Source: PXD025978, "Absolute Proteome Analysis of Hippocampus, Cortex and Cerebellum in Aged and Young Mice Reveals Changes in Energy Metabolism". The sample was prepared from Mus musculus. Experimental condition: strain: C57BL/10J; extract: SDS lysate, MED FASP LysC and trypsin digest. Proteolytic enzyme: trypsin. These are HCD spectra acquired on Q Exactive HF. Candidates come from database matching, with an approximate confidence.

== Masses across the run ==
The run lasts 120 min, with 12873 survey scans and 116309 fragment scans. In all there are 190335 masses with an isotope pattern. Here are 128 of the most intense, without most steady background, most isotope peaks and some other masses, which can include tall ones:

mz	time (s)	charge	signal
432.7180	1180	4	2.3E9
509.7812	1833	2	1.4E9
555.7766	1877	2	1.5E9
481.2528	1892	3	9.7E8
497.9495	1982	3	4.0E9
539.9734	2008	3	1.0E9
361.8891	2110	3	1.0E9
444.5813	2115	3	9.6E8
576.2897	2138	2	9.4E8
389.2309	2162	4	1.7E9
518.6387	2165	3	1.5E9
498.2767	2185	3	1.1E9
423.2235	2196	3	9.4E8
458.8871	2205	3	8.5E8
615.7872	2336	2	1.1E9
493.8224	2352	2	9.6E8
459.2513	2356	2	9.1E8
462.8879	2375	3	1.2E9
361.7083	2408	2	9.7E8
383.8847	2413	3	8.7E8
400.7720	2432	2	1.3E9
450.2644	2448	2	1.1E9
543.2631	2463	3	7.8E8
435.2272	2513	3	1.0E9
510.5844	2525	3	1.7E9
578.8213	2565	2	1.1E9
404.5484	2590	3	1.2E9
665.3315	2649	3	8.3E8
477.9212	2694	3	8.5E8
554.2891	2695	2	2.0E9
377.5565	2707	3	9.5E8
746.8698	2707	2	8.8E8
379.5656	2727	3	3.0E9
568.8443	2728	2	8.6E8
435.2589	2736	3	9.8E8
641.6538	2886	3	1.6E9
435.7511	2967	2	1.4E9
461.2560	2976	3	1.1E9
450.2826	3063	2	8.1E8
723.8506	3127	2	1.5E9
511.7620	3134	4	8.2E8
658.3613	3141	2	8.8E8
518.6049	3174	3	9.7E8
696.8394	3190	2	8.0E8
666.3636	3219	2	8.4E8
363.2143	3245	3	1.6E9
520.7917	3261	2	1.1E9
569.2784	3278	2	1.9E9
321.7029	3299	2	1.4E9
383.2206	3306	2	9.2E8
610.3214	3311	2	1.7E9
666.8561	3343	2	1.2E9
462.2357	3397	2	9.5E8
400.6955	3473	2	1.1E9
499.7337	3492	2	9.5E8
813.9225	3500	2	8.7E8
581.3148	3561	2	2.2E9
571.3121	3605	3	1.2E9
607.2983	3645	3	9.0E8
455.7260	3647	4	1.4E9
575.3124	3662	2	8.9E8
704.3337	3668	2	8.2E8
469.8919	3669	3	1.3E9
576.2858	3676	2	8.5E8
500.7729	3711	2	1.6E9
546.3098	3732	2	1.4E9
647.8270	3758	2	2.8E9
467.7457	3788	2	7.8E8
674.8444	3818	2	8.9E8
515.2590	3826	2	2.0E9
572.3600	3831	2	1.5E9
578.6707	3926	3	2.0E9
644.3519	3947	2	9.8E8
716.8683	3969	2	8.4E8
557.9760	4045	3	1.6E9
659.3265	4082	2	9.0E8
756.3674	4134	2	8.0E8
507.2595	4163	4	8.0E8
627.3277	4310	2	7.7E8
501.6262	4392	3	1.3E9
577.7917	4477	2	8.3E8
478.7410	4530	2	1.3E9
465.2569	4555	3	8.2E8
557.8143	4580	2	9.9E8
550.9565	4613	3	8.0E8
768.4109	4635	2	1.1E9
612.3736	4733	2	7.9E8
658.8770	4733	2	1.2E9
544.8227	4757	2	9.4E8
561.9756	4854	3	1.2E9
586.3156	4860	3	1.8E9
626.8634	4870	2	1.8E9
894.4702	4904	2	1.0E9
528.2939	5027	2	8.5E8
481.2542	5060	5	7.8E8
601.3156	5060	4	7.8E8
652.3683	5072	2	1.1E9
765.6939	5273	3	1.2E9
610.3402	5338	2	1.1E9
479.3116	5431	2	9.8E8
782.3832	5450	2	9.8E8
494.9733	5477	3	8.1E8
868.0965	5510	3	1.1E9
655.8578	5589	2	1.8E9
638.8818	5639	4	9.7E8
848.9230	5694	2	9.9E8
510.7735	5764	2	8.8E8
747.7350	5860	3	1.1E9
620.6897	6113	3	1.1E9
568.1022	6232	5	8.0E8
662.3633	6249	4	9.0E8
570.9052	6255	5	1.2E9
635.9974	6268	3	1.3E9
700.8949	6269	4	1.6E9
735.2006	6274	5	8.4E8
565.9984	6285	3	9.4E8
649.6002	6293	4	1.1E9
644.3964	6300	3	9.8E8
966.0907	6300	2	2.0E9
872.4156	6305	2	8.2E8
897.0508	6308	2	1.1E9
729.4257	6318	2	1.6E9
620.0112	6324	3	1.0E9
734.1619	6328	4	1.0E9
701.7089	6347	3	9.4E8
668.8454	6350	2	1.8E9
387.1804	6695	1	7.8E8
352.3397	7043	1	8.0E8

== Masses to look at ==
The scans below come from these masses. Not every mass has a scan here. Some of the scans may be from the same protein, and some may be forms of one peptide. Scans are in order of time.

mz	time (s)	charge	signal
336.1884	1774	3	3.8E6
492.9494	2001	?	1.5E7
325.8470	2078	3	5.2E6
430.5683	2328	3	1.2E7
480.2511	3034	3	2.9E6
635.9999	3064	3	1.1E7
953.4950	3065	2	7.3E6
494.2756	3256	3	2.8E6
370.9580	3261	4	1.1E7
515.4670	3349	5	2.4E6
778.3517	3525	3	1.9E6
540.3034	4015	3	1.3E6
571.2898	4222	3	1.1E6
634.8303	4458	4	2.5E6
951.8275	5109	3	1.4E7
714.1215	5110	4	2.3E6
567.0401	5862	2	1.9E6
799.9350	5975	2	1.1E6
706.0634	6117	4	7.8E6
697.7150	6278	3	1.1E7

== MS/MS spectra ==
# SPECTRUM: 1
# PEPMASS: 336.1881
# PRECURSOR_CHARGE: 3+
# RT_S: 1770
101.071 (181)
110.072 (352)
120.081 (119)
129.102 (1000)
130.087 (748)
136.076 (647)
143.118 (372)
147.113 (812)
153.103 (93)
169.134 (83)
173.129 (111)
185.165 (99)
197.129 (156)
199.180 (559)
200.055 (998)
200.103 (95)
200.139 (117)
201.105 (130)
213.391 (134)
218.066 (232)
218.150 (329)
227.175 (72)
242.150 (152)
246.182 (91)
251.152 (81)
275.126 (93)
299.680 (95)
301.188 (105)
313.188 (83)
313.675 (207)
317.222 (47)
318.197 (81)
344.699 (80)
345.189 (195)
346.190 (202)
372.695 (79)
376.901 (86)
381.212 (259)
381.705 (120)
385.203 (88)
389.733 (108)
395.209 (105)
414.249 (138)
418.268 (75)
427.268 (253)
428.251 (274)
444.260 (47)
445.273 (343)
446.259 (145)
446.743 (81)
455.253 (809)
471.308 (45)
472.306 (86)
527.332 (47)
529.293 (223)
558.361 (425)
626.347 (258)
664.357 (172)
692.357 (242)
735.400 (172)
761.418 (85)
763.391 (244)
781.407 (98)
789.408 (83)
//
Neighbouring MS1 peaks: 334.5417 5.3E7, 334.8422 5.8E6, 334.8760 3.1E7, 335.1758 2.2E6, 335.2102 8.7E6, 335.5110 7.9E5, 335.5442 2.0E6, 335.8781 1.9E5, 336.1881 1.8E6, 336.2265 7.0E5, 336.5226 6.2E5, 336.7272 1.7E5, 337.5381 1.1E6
Leading candidate: PMRIQYAK
Confidence: very high
Protein: U1 small nuclear ribonucleoprotein A (Snrpa, Q62189) (or a close relative)
Assigned peaks:
y(1)-H2O: 129.10
y(1): 147.11
y(7)++: 455.25
y(1)-NH3: 130.09
imm. Y: 136.08
y(2): 218.15
y(3): 381.21
b(5): 626.35
internal MRIQ: 529.29
b(5)++: 313.68
imm. Q: 101.07
a(2): 201.11
y(2)-H2O: 200.14
y(6)++: 389.73
b(6)++: 395.21
b(3): 385.20
a(6): 761.42
b(6): 789.41
y(7)-NH3++: 446.74

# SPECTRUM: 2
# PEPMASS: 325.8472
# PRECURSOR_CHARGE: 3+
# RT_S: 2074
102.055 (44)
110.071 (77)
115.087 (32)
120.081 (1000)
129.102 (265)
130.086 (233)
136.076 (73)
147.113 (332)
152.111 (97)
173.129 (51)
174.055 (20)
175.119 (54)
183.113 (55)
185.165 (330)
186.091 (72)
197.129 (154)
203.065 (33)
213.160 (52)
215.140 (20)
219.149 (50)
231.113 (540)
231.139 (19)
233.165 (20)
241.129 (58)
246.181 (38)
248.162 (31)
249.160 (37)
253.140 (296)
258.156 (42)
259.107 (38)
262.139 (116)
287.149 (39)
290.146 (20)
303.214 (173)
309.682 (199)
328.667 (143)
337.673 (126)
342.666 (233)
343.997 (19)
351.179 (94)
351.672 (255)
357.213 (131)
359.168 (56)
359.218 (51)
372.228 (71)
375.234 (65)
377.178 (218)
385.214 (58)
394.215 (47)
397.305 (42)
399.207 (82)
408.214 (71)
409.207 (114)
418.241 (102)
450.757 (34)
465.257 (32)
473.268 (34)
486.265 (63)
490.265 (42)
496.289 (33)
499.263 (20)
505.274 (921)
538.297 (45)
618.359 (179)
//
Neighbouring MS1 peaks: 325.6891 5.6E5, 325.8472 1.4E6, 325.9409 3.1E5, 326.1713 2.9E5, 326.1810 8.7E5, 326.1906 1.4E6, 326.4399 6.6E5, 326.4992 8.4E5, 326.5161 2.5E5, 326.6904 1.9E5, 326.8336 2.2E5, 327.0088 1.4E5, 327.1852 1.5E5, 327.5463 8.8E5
Leading candidate: [Gln->pyro-Glu]-QFVKDSIR
Confidence: very high
Protein: Protein transport protein Sec61 subunit gamma (Sec61g, P60060)
Assigned peaks:
imm. F: 120.08
a(2): 231.11
y(5)++: 309.68
y(5): 618.36
y(3): 375.23
b(4): 486.27
y(1): 175.12
y(6)++: 359.22
y(4): 490.27
b(2): 259.11

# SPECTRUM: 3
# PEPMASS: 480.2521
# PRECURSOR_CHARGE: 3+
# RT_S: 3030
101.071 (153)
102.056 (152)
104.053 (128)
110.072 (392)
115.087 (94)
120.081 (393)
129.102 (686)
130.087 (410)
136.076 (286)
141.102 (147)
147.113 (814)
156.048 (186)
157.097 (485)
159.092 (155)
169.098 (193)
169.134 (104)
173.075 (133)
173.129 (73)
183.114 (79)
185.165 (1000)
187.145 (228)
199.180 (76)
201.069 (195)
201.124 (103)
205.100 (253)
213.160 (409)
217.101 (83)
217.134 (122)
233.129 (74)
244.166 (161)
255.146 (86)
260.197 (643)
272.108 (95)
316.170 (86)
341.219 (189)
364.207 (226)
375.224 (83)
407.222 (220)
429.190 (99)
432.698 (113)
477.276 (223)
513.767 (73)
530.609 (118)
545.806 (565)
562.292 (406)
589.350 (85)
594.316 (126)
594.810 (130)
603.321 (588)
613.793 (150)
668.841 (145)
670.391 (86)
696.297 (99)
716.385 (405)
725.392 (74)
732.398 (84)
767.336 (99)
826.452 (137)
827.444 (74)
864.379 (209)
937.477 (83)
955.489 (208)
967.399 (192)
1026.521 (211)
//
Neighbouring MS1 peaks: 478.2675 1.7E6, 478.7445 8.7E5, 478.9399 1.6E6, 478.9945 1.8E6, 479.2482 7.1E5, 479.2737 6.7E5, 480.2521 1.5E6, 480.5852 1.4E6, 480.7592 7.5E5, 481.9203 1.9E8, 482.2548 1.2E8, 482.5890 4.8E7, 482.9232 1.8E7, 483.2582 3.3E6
Leading candidate: VLCPAETNHVDIK
Confidence: very high
Protein: von Willebrand factor A domain-containing protein 8 (Vwa8, Q8CC88)
Assigned peaks:
a(2): 185.17
y(1): 147.11
y(1)-H2O: 129.10
y(2): 260.20
y(1)-NH3: 130.09
b(2): 213.16
y(10)++: 562.29
imm. H: 110.07
y(9): 1026.52
y(8): 955.49
imm. E: 102.06
y(11)++: 613.79
y(7): 826.45
y(5)-NH3: 594.32
internal CPA: 272.11
b(3): 316.17
y(8)-H2O: 937.48
y(3): 375.22
y(6): 725.39
y(9)++: 513.77

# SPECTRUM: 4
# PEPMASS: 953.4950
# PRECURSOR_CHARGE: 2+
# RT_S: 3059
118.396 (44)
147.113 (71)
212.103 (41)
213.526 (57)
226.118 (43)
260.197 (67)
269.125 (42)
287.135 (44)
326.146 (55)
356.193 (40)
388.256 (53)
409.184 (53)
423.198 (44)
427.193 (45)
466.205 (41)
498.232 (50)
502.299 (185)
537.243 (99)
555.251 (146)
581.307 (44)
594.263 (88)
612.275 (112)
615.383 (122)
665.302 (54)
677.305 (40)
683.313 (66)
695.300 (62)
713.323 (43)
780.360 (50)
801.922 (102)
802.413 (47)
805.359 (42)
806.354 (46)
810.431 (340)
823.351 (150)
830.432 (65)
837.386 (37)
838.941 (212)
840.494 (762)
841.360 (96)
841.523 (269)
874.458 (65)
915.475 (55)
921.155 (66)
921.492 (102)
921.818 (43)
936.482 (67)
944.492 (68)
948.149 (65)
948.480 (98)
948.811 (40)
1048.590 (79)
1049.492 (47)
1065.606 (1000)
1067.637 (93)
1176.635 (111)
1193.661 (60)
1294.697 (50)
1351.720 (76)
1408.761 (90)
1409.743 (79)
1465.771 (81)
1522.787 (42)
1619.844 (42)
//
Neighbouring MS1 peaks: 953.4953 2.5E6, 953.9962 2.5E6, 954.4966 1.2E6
Leading candidate: ASAGPGGGGTQPQPQLNQLK
Confidence: very high
Protein: Probable ATP-dependent RNA helicase DDX6 (Ddx6, P54823)
Assigned peaks:
y(9): 1065.61
y(7): 840.49
y(16)++: 810.43
y(17)++: 838.94
y(4): 502.30
b(8): 555.25
y(5): 615.38
b(9): 612.28
y(10)-NH3: 1176.64
y(16)-NH3++: 801.92
b(8)-H2O: 537.24
y(13): 1408.76
b(9)-H2O: 594.26
y(14): 1465.77
y(9)-NH3: 1048.59
y(12): 1351.72
y(1): 147.11
parent-H2O++: 944.49
y(2): 260.20
y(18)++: 874.46
y(17)-NH3++: 830.43
y(10): 1193.66
internal PGGGG: 326.15
y(3): 388.26
b(7): 498.23
y(11): 1294.70
internal PGGGGT: 427.19
b(4): 287.14
b(6)-H2O: 423.20
internal PQLNQ: 581.31
internal QP: 226.12
b(10): 713.32
y(16): 1619.84
y(15): 1522.79
b(4)-H2O: 269.13
b(3)-H2O: 212.10
internal QLN: 356.19

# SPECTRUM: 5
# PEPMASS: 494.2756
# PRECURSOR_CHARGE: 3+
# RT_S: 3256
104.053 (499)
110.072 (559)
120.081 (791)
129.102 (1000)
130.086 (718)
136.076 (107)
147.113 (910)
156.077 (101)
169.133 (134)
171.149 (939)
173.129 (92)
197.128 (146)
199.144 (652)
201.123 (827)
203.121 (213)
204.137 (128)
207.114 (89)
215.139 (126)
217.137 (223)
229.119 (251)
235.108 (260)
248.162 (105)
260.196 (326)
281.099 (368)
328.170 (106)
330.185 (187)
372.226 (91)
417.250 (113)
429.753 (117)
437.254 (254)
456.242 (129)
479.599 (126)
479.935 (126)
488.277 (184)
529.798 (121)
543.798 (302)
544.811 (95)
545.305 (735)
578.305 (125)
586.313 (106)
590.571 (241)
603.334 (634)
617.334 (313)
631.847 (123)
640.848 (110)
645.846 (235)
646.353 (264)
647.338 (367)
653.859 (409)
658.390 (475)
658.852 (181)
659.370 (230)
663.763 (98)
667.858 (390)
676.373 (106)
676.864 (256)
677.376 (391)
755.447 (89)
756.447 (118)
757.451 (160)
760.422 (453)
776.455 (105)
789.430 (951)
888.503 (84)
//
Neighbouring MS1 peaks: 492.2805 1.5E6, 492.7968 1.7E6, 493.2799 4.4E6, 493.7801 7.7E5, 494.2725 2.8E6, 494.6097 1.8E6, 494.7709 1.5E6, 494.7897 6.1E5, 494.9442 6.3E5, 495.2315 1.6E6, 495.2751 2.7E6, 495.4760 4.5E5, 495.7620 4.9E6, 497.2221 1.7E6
Leading candidate: TSRFLPRPMFTK
Confidence: high
Protein: Glutathione S-transferase Mu 7 (Gstm7, Q80W21)
Assigned peaks:
y(1)-H2O: 129.10
y(1): 147.11
imm. F: 120.08
y(1)-NH3: 130.09
imm. M: 104.05
b(11)++: 667.86
b(10)++: 617.33
b(9)++: 543.80
parent-H2O+++: 488.28
b(11)-H2O++: 658.85
b(7)++: 429.75
y(2): 248.16

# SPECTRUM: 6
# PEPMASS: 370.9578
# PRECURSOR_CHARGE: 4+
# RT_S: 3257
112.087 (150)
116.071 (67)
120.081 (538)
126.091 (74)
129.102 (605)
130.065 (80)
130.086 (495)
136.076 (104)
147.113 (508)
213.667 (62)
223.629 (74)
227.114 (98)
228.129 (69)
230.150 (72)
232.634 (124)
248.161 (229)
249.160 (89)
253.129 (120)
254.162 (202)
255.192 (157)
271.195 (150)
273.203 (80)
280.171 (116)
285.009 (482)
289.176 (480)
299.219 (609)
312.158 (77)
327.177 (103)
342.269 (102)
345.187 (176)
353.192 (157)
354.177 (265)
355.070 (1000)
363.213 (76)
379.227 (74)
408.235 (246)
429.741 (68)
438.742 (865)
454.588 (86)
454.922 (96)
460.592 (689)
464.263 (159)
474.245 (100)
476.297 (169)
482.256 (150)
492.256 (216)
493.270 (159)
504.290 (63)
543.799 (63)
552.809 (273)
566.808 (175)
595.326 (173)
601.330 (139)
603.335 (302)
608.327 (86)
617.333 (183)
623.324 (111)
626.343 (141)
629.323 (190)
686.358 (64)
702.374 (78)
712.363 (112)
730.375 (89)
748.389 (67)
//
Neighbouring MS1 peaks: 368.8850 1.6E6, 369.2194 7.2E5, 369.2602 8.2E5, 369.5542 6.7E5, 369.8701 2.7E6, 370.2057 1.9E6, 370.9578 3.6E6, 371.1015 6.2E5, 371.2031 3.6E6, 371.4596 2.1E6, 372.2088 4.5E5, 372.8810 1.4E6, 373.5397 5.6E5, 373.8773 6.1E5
Same neutral mass as scan 5, in a different charge state and at about the same time. Recurring here: that scan's b(9)++, b(10)++, y(1) and y(2).
Leading candidate: TSRFLPRPMFTK
Confidence: very high
Protein: Glutathione S-transferase Mu 7 (Gstm7, Q80W21)
Assigned peaks:
y(7)++: 438.74
y(11)+++: 460.59
y(1)-H2O: 129.10
imm. F: 120.08
y(1): 147.11
y(1)-NH3: 130.09
y(2): 248.16
b(4): 492.26
internal PRPMF: 629.32
b(10)++: 617.33
b(3): 345.19
a(4): 464.26
imm. R-NH3: 112.09
internal PRPM: 482.26
y(5): 623.32
b(3)-H2O: 327.18
b(4)-H2O: 474.25
internal PRPMFT: 730.38
b(10)-H2O++: 608.33
y(2)-H2O: 230.15
y(7)-H2O++: 429.74
y(2)-NH3++: 116.07
b(9)++: 543.80
internal SRFL: 504.29

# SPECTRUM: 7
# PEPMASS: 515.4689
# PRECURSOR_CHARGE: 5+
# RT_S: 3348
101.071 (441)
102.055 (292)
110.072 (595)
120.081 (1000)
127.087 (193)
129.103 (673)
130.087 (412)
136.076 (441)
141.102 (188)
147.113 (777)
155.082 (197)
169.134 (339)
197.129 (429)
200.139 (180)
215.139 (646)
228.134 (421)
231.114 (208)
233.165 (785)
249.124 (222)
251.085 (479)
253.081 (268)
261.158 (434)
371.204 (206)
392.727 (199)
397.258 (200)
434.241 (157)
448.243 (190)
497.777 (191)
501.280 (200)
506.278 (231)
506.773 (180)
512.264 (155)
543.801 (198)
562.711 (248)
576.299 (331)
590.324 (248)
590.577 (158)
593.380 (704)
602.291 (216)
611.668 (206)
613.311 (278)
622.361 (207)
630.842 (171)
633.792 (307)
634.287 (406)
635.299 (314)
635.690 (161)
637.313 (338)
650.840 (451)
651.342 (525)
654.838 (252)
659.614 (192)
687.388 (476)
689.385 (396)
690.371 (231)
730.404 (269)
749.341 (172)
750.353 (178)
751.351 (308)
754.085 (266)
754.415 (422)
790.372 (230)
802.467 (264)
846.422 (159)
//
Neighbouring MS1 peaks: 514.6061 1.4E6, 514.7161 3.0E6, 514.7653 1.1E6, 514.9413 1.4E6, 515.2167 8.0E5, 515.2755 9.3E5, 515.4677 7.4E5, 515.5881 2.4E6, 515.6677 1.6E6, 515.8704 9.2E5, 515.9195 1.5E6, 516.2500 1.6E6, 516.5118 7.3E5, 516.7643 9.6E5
Leading candidate: VPAGTRAVNQPCAPDHFIQTVSHK
Confidence: high
Protein: von Willebrand factor A domain-containing protein 8 (Vwa8, Q8CC88)
Assigned peaks:
imm. F: 120.08
y(1): 147.11
y(1)-H2O: 129.10
imm. H: 110.07
imm. Q: 101.07
b(2): 197.13
y(1)-NH3: 130.09
a(2): 169.13
y(11)++: 654.84
y(3): 371.20
b(10)++: 497.78

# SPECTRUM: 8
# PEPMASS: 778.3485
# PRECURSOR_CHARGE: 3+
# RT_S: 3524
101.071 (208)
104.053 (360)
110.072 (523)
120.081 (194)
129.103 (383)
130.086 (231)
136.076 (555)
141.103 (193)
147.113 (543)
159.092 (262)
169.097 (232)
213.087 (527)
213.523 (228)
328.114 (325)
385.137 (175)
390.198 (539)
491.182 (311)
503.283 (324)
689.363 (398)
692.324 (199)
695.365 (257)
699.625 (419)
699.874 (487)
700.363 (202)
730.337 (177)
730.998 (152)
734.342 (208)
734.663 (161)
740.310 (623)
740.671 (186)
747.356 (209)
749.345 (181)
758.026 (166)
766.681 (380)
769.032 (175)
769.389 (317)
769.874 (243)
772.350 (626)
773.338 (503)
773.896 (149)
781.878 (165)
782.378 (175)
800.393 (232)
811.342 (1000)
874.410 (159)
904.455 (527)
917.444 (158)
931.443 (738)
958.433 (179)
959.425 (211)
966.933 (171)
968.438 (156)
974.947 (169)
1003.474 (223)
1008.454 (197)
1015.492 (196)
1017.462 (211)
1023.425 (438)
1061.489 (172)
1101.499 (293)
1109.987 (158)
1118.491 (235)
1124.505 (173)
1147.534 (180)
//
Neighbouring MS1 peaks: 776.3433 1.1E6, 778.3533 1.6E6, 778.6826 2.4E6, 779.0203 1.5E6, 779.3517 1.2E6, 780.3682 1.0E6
Leading candidate: RYTM[Oxidation]GDAPDYDQSQWLNEK
Confidence: very high
Protein: Glutathione S-transferase Mu 7 (Gstm7, Q80W21)
Assigned peaks:
b(7): 811.34
b(6): 740.31
imm. Y: 136.08
y(1): 147.11
y(3): 390.20
y(7): 904.46
b(9): 1023.43
y(5): 689.36
y(1)-H2O: 129.10
imm. M: 104.05
y(4): 503.28
imm. W: 159.09
y(6)-NH3: 800.39
y(1)-NH3: 130.09
b(9)-CH4SO: 959.43
imm. Q: 101.07
y(8)-NH3: 1015.49
y(9): 1147.53

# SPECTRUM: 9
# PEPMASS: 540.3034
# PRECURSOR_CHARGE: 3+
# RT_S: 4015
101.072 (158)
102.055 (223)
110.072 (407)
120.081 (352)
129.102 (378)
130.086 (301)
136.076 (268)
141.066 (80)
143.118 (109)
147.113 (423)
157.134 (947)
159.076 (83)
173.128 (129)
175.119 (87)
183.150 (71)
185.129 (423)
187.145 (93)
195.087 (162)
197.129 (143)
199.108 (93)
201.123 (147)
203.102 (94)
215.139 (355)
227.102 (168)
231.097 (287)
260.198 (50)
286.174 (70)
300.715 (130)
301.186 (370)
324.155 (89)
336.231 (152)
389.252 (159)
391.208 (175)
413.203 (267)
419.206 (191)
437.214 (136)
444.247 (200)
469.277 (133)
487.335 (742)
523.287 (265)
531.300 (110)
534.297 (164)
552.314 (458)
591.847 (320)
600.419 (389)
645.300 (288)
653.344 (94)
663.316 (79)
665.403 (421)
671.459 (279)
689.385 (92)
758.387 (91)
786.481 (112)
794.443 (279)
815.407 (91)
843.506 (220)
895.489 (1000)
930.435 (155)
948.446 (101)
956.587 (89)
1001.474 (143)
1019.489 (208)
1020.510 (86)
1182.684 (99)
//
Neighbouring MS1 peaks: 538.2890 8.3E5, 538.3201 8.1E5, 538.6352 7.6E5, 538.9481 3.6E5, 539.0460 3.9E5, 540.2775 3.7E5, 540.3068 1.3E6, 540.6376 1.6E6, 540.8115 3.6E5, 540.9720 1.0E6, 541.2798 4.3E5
Leading candidate: ELGHPEIGDAIARLK
Confidence: very high
Protein: Farnesyl pyrophosphate synthase (Fdps, Q920E5)
Assigned peaks:
internal AI-CO: 157.13
y(4): 487.34
y(1): 147.11
internal AI: 185.13
imm. H: 110.07
y(5): 600.42
y(1)-H2O: 129.10
a(2): 215.14
y(11)++: 591.85
y(1)-NH3: 130.09
b(6)-H2O: 645.30
y(6): 671.46
a(1): 102.06
y(8): 843.51
b(10): 1019.49
b(4)-H2O: 419.21
internal PE: 227.10
parent-H2O+++: 534.30
internal GH: 195.09
b(9)-H2O: 930.44
y(6)++: 336.23
b(10)-H2O: 1001.47
b(4): 437.21
y(5)++: 300.72
y(7): 786.48
b(9): 948.45
y(11): 1182.68
internal PE-CO: 199.11
b(7)-H2O: 758.39
b(8)-H2O: 815.41
y(9): 956.59
b(6): 663.32
y(2): 260.20

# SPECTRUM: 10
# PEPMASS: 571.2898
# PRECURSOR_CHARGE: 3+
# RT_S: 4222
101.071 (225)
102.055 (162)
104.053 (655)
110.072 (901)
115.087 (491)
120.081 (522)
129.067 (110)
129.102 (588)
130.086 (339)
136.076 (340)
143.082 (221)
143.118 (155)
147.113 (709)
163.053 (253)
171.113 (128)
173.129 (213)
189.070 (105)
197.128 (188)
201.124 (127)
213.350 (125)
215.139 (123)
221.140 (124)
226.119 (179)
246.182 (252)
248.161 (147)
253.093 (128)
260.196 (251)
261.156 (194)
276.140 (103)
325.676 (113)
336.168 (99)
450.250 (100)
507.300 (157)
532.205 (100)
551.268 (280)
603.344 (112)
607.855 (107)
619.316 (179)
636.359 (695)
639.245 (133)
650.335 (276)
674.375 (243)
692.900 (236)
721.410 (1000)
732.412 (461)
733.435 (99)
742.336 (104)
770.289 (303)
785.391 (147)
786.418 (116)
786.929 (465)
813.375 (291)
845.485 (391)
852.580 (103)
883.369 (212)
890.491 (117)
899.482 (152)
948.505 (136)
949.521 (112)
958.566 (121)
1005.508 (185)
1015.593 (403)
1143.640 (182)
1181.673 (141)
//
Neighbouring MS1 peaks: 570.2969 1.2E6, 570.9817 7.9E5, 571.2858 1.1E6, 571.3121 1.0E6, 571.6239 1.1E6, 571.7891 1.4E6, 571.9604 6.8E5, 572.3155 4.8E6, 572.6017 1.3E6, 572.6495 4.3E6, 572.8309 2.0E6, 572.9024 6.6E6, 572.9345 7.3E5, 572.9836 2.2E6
Leading candidate: SCFGHPLAPQALEDVK
Confidence: high
Protein: Mitochondrial Rho GTPase 2 (Rhot2, Q8JZN7)
Assigned peaks:
imm. H: 110.07
y(1): 147.11
y(1)-H2O: 129.10
imm. F: 120.08
y(1)-NH3: 130.09
b(8): 813.38
a(2): 163.05
y(2): 246.18
y(6): 674.38
imm. Q: 101.07
imm. E: 102.06
y(8): 899.48
y(7)-NH3: 785.39
y(5): 603.34
b(7): 742.34
b(5): 532.21
y(8)++: 450.25

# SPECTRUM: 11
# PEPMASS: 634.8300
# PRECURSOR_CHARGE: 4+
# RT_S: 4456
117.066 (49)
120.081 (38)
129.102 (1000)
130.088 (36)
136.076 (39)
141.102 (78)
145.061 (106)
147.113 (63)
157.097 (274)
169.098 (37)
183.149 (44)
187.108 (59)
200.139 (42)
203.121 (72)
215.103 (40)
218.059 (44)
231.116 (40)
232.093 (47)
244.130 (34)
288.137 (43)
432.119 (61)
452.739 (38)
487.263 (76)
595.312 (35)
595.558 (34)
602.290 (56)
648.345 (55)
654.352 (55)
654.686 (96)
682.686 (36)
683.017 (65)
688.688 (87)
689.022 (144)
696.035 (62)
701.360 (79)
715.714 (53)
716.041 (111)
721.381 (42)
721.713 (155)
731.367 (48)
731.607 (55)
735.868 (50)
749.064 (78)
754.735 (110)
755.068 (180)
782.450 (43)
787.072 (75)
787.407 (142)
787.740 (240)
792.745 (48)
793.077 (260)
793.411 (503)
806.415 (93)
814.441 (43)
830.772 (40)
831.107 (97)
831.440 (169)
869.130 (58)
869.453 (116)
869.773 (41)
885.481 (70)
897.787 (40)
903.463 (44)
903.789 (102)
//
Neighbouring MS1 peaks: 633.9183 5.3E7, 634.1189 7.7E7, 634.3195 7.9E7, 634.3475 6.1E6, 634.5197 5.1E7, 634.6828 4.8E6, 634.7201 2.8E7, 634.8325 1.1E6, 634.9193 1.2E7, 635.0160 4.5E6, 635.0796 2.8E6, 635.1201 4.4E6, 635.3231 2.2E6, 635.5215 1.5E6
Leading candidate: no confident match

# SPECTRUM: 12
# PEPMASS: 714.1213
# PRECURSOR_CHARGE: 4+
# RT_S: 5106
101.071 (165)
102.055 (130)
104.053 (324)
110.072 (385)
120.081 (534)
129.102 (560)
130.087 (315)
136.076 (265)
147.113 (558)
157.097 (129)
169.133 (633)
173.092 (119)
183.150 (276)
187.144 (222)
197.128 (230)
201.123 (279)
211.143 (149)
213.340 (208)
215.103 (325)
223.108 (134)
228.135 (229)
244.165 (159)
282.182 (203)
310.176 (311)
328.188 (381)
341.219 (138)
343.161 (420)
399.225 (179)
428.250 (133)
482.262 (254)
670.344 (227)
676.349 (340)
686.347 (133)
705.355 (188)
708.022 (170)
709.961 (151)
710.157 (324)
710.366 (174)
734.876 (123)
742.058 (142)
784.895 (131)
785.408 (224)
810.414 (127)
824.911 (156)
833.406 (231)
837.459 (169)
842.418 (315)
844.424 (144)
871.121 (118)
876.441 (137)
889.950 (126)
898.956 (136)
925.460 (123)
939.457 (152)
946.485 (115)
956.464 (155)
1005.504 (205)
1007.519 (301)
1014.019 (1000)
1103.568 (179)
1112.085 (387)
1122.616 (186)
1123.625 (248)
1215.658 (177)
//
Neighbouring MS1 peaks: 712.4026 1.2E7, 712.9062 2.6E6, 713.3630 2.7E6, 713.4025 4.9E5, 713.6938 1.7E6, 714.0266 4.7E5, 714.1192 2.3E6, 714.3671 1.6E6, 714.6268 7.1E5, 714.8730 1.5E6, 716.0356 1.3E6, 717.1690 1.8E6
Leading candidate: [Acetyl]-ATIATMPVPETRANHTIYINNLNEK
Confidence: high
Protein: U1 small nuclear ribonucleoprotein A (Snrpa, Q62189)
Assigned peaks:
y(17)++: 1014.02
y(1)-H2O: 129.10
y(1): 147.11
y(19)++: 1112.09
imm. H: 110.07
b(3): 328.19
y(17)+++: 676.35
b(2): 215.10
imm. M: 104.05
y(1)-NH3: 130.09
b(3)-H2O: 310.18
y(8): 1007.52
imm. Y: 136.08
b(5)-H2O: 482.26
y(20)+++: 785.41
b(18)++: 1005.50
b(4): 399.23
y(9)-NH3: 1103.57
imm. E: 102.06

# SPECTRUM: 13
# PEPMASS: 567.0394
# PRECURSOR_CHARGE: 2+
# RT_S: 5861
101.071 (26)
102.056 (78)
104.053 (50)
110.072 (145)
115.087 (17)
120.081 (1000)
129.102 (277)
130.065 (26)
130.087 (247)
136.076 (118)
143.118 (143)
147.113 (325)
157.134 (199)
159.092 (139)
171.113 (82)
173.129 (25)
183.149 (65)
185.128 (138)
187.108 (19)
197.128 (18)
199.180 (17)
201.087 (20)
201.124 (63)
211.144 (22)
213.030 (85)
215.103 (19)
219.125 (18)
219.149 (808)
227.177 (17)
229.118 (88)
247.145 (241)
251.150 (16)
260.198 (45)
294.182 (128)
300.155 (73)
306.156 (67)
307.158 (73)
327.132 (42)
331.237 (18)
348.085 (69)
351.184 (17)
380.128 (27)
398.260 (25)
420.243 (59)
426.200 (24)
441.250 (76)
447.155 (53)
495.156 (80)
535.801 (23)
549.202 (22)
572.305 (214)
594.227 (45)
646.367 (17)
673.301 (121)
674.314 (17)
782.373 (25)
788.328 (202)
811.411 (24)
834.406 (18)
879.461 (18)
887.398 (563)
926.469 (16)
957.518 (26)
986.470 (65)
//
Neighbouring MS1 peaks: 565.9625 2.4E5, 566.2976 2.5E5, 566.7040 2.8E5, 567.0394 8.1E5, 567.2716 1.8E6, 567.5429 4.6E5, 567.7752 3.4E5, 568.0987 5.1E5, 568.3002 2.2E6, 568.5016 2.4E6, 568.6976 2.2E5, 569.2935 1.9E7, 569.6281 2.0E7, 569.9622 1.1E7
Leading candidate: none found

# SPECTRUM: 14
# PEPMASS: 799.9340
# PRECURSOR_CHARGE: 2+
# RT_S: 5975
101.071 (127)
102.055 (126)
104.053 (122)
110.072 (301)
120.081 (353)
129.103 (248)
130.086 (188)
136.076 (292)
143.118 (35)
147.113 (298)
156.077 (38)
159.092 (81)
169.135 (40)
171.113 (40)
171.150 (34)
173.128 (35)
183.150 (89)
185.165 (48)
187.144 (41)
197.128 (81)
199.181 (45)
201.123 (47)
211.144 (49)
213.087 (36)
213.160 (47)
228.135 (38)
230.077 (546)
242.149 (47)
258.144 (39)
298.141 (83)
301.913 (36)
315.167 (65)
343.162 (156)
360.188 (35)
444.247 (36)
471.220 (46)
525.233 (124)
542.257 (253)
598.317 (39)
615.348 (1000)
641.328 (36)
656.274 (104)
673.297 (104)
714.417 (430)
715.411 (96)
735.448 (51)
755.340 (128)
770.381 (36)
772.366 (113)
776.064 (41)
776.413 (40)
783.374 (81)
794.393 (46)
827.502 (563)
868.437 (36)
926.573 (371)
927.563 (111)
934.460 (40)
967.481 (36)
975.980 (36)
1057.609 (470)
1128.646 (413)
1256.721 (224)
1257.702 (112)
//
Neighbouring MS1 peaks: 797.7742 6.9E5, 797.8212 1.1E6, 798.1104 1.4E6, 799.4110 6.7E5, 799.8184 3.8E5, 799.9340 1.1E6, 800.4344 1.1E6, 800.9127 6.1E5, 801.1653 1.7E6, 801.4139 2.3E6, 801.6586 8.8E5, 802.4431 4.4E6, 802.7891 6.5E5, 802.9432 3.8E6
Leading candidate: DNIQAMVIVPTREL
Confidence: very high
Protein: Probable ATP-dependent RNA helicase DDX6 (Ddx6, P54823)
Assigned peaks:
y(5): 615.35
y(7): 827.50
b(2): 230.08
y(9): 1057.61
y(6): 714.42
y(10): 1128.65
y(8): 926.57
b(5): 542.26
b(3): 343.16
b(7)-NH3: 755.34
imm. Q: 101.07
imm. E: 102.06
b(5)-NH3: 525.23
imm. M: 104.05
b(7): 772.37
b(6)-NH3: 656.27
b(6): 673.30
internal VP: 197.13
a(3): 315.17
internal VI-CO: 185.17
internal IQ: 242.15
internal VI: 213.16
b(4): 471.22
internal VP-CO: 169.14
y(5)-NH3: 598.32
internal NI: 228.14

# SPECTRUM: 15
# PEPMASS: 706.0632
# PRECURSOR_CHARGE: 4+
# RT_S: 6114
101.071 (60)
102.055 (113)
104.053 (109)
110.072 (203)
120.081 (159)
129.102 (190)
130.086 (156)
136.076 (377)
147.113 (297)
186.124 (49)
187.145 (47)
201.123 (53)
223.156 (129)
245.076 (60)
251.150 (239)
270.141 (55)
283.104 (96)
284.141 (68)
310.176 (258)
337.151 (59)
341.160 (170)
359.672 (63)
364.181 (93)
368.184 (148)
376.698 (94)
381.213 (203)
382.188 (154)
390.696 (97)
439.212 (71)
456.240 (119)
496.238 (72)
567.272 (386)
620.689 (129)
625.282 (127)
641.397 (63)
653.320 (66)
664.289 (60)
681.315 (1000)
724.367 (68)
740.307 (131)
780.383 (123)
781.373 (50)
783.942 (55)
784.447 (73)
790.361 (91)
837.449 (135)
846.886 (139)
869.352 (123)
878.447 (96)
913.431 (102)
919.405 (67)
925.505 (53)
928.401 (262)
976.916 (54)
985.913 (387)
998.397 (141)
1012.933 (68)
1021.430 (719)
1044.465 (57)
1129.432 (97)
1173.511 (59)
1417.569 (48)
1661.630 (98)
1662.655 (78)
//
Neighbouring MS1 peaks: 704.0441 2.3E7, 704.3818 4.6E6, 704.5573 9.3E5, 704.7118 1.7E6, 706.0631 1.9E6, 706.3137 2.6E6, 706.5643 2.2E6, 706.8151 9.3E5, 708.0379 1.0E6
Leading candidate: HIMGQNVADYMRYLMEEDEDAYK
Confidence: very high
Protein: Large ribosomal subunit protein uL18 (Rpl5, P47962)
Assigned peaks:
b(6): 681.32
y(16)++: 1021.43
y(15)++: 985.91
b(5): 567.27
imm. Y: 136.08
y(1): 147.11
y(14)++: 928.40
y(2): 310.18
b(2): 251.15
y(3): 381.21
imm. H: 110.07
y(1)-H2O: 129.10
b(6)++: 341.16
y(1)-NH3: 130.09
b(3): 382.19
y(8): 998.40
y(6): 740.31
a(2): 223.16
y(5): 625.28
b(7): 780.38
y(7): 869.35
imm. E: 102.06
imm. M: 104.05
y(9): 1129.43
b(7)++: 390.70
b(3)-H2O: 364.18
b(13)++: 790.36
y(4): 496.24
b(4): 439.21
b(5)++: 284.14
a(6): 653.32
imm. Q: 101.07
internal ED: 245.08
b(6)-NH3: 664.29
y(15)-H2O++: 976.92

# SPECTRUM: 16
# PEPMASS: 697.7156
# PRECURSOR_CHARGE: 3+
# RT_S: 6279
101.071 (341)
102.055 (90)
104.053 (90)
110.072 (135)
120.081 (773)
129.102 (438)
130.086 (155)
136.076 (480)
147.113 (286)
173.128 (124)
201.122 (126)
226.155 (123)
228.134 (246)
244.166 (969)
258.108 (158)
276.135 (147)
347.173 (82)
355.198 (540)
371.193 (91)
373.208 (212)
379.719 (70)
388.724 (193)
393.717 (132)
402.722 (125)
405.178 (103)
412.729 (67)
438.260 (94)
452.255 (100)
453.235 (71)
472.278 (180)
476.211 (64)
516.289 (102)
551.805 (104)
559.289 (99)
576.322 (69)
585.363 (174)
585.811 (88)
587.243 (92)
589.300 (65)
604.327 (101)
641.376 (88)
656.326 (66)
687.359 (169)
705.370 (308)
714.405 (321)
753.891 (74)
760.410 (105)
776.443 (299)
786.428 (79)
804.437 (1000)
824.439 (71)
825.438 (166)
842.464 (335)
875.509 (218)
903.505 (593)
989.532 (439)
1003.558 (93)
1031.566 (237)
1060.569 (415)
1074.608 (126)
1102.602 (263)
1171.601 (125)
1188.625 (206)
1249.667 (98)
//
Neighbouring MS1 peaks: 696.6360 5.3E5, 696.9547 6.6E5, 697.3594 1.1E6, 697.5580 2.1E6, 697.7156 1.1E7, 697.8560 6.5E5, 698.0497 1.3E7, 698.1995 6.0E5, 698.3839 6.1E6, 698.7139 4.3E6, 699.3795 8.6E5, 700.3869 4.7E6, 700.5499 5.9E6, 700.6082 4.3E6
Leading candidate: YNRGLTVVQAFQELVEPK
Confidence: very high
Protein: Farnesyl pyrophosphate synthase (Fdps, Q920E5)
Assigned peaks:
b(7): 804.44
y(2): 244.17
imm. F: 120.08
b(8): 903.51
y(3)-H2O: 355.20
imm. Y: 136.08
y(8): 989.53
y(1)-H2O: 129.10
y(9): 1060.57
imm. Q: 101.07
y(7): 842.46
y(6): 714.41
b(6): 705.37
a(7): 776.44
y(1): 147.11
b(10): 1102.60
internal VQ: 228.13
b(9): 1031.57
a(8): 875.51
y(3): 373.21
y(10): 1188.63
y(4): 472.28
y(5): 585.36
b(6)-H2O: 687.36
y(7)-NH3: 825.44
internal QE: 258.11
y(1)-NH3: 130.09
internal FQ: 276.14
b(7)-H2O++: 393.72
internal TV: 201.12
a(10): 1074.61
y(10)-NH3: 1171.60
b(7)++: 402.72
internal TV-CO: 173.13
y(2)-H2O: 226.16
b(10)++: 551.81
internal FQE: 405.18
b(9)++: 516.29
b(5): 604.33
b(8)++: 452.26
b(11): 1249.67
internal QEL: 371.19
imm. E: 102.06
y(10)-H2O++: 585.81
internal QAF: 347.17
b(7)-H2O: 786.43
b(13)++: 753.89
a(5): 576.32
y(7)-H2O++: 412.73
internal AFQE: 476.21

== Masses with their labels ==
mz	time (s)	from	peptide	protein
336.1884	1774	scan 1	PMRIQYAK	Snrpa (or a close relative)
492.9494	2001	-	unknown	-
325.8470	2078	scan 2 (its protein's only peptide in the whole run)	[Gln->pyro-Glu]-QFVKDSIR	Sec61g (rests on one peptide)
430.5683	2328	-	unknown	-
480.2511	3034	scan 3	VLCPAETNHVDIK	Vwa8
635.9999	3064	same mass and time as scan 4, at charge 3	ASAGPGGGGTQPQPQLNQLK	Ddx6
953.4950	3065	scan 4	ASAGPGGGGTQPQPQLNQLK	Ddx6
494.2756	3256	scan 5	TSRFLPRPMFTK	Gstm7
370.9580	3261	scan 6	TSRFLPRPMFTK	Gstm7
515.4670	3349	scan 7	VPAGTRAVNQPCAPDHFIQTVSHK	Vwa8
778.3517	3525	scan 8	RYTM[Oxidation]GDAPDYDQSQWLNEK	Gstm7
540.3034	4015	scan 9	ELGHPEIGDAIARLK	Fdps
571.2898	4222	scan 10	SCFGHPLAPQALEDVK	Rhot2
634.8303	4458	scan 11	unknown	-
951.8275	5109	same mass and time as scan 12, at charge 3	[Acetyl]-ATIATMPVPETRANHTIYINNLNEK	Snrpa
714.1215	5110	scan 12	[Acetyl]-ATIATMPVPETRANHTIYINNLNEK	Snrpa
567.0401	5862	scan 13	unknown	-
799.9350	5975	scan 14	DNIQAMVIVPTREL	Ddx6
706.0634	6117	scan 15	HIMGQNVADYMRYLMEEDEDAYK	Rpl5
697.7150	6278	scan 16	YNRGLTVVQAFQELVEPK	Fdps

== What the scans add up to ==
- Scans 1 and 12: 2 peptides of U1 small nuclear ribonucleoprotein A (Snrpa, Q62189). These scans cover residues 2-26 and 87-94 of its 287 residues. 1 of the peptides could also come from a close relative.
- Scans 3 and 7: 2 peptides of von Willebrand factor A domain-containing protein 8 (Vwa8, Q8CC88). These scans cover residues 404-427 and 1062-1074 of its 1905 residues.
- Scans 4 and 14: 2 peptides of Probable ATP-dependent RNA helicase DDX6 (Ddx6, P54823). These scans cover residues 27-46 and 163-176 of its 483 residues.
- Scans 5, 6 and 8: 2 peptides of Glutathione S-transferase Mu 7 (Gstm7, Q80W21). These scans cover residues 32-50 and 200-211 of its 218 residues.
- Scans 9 and 16: 2 peptides of Farnesyl pyrophosphate synthase (Fdps, Q920E5). These scans cover residues 32-46 and 58-75 of its 353 residues.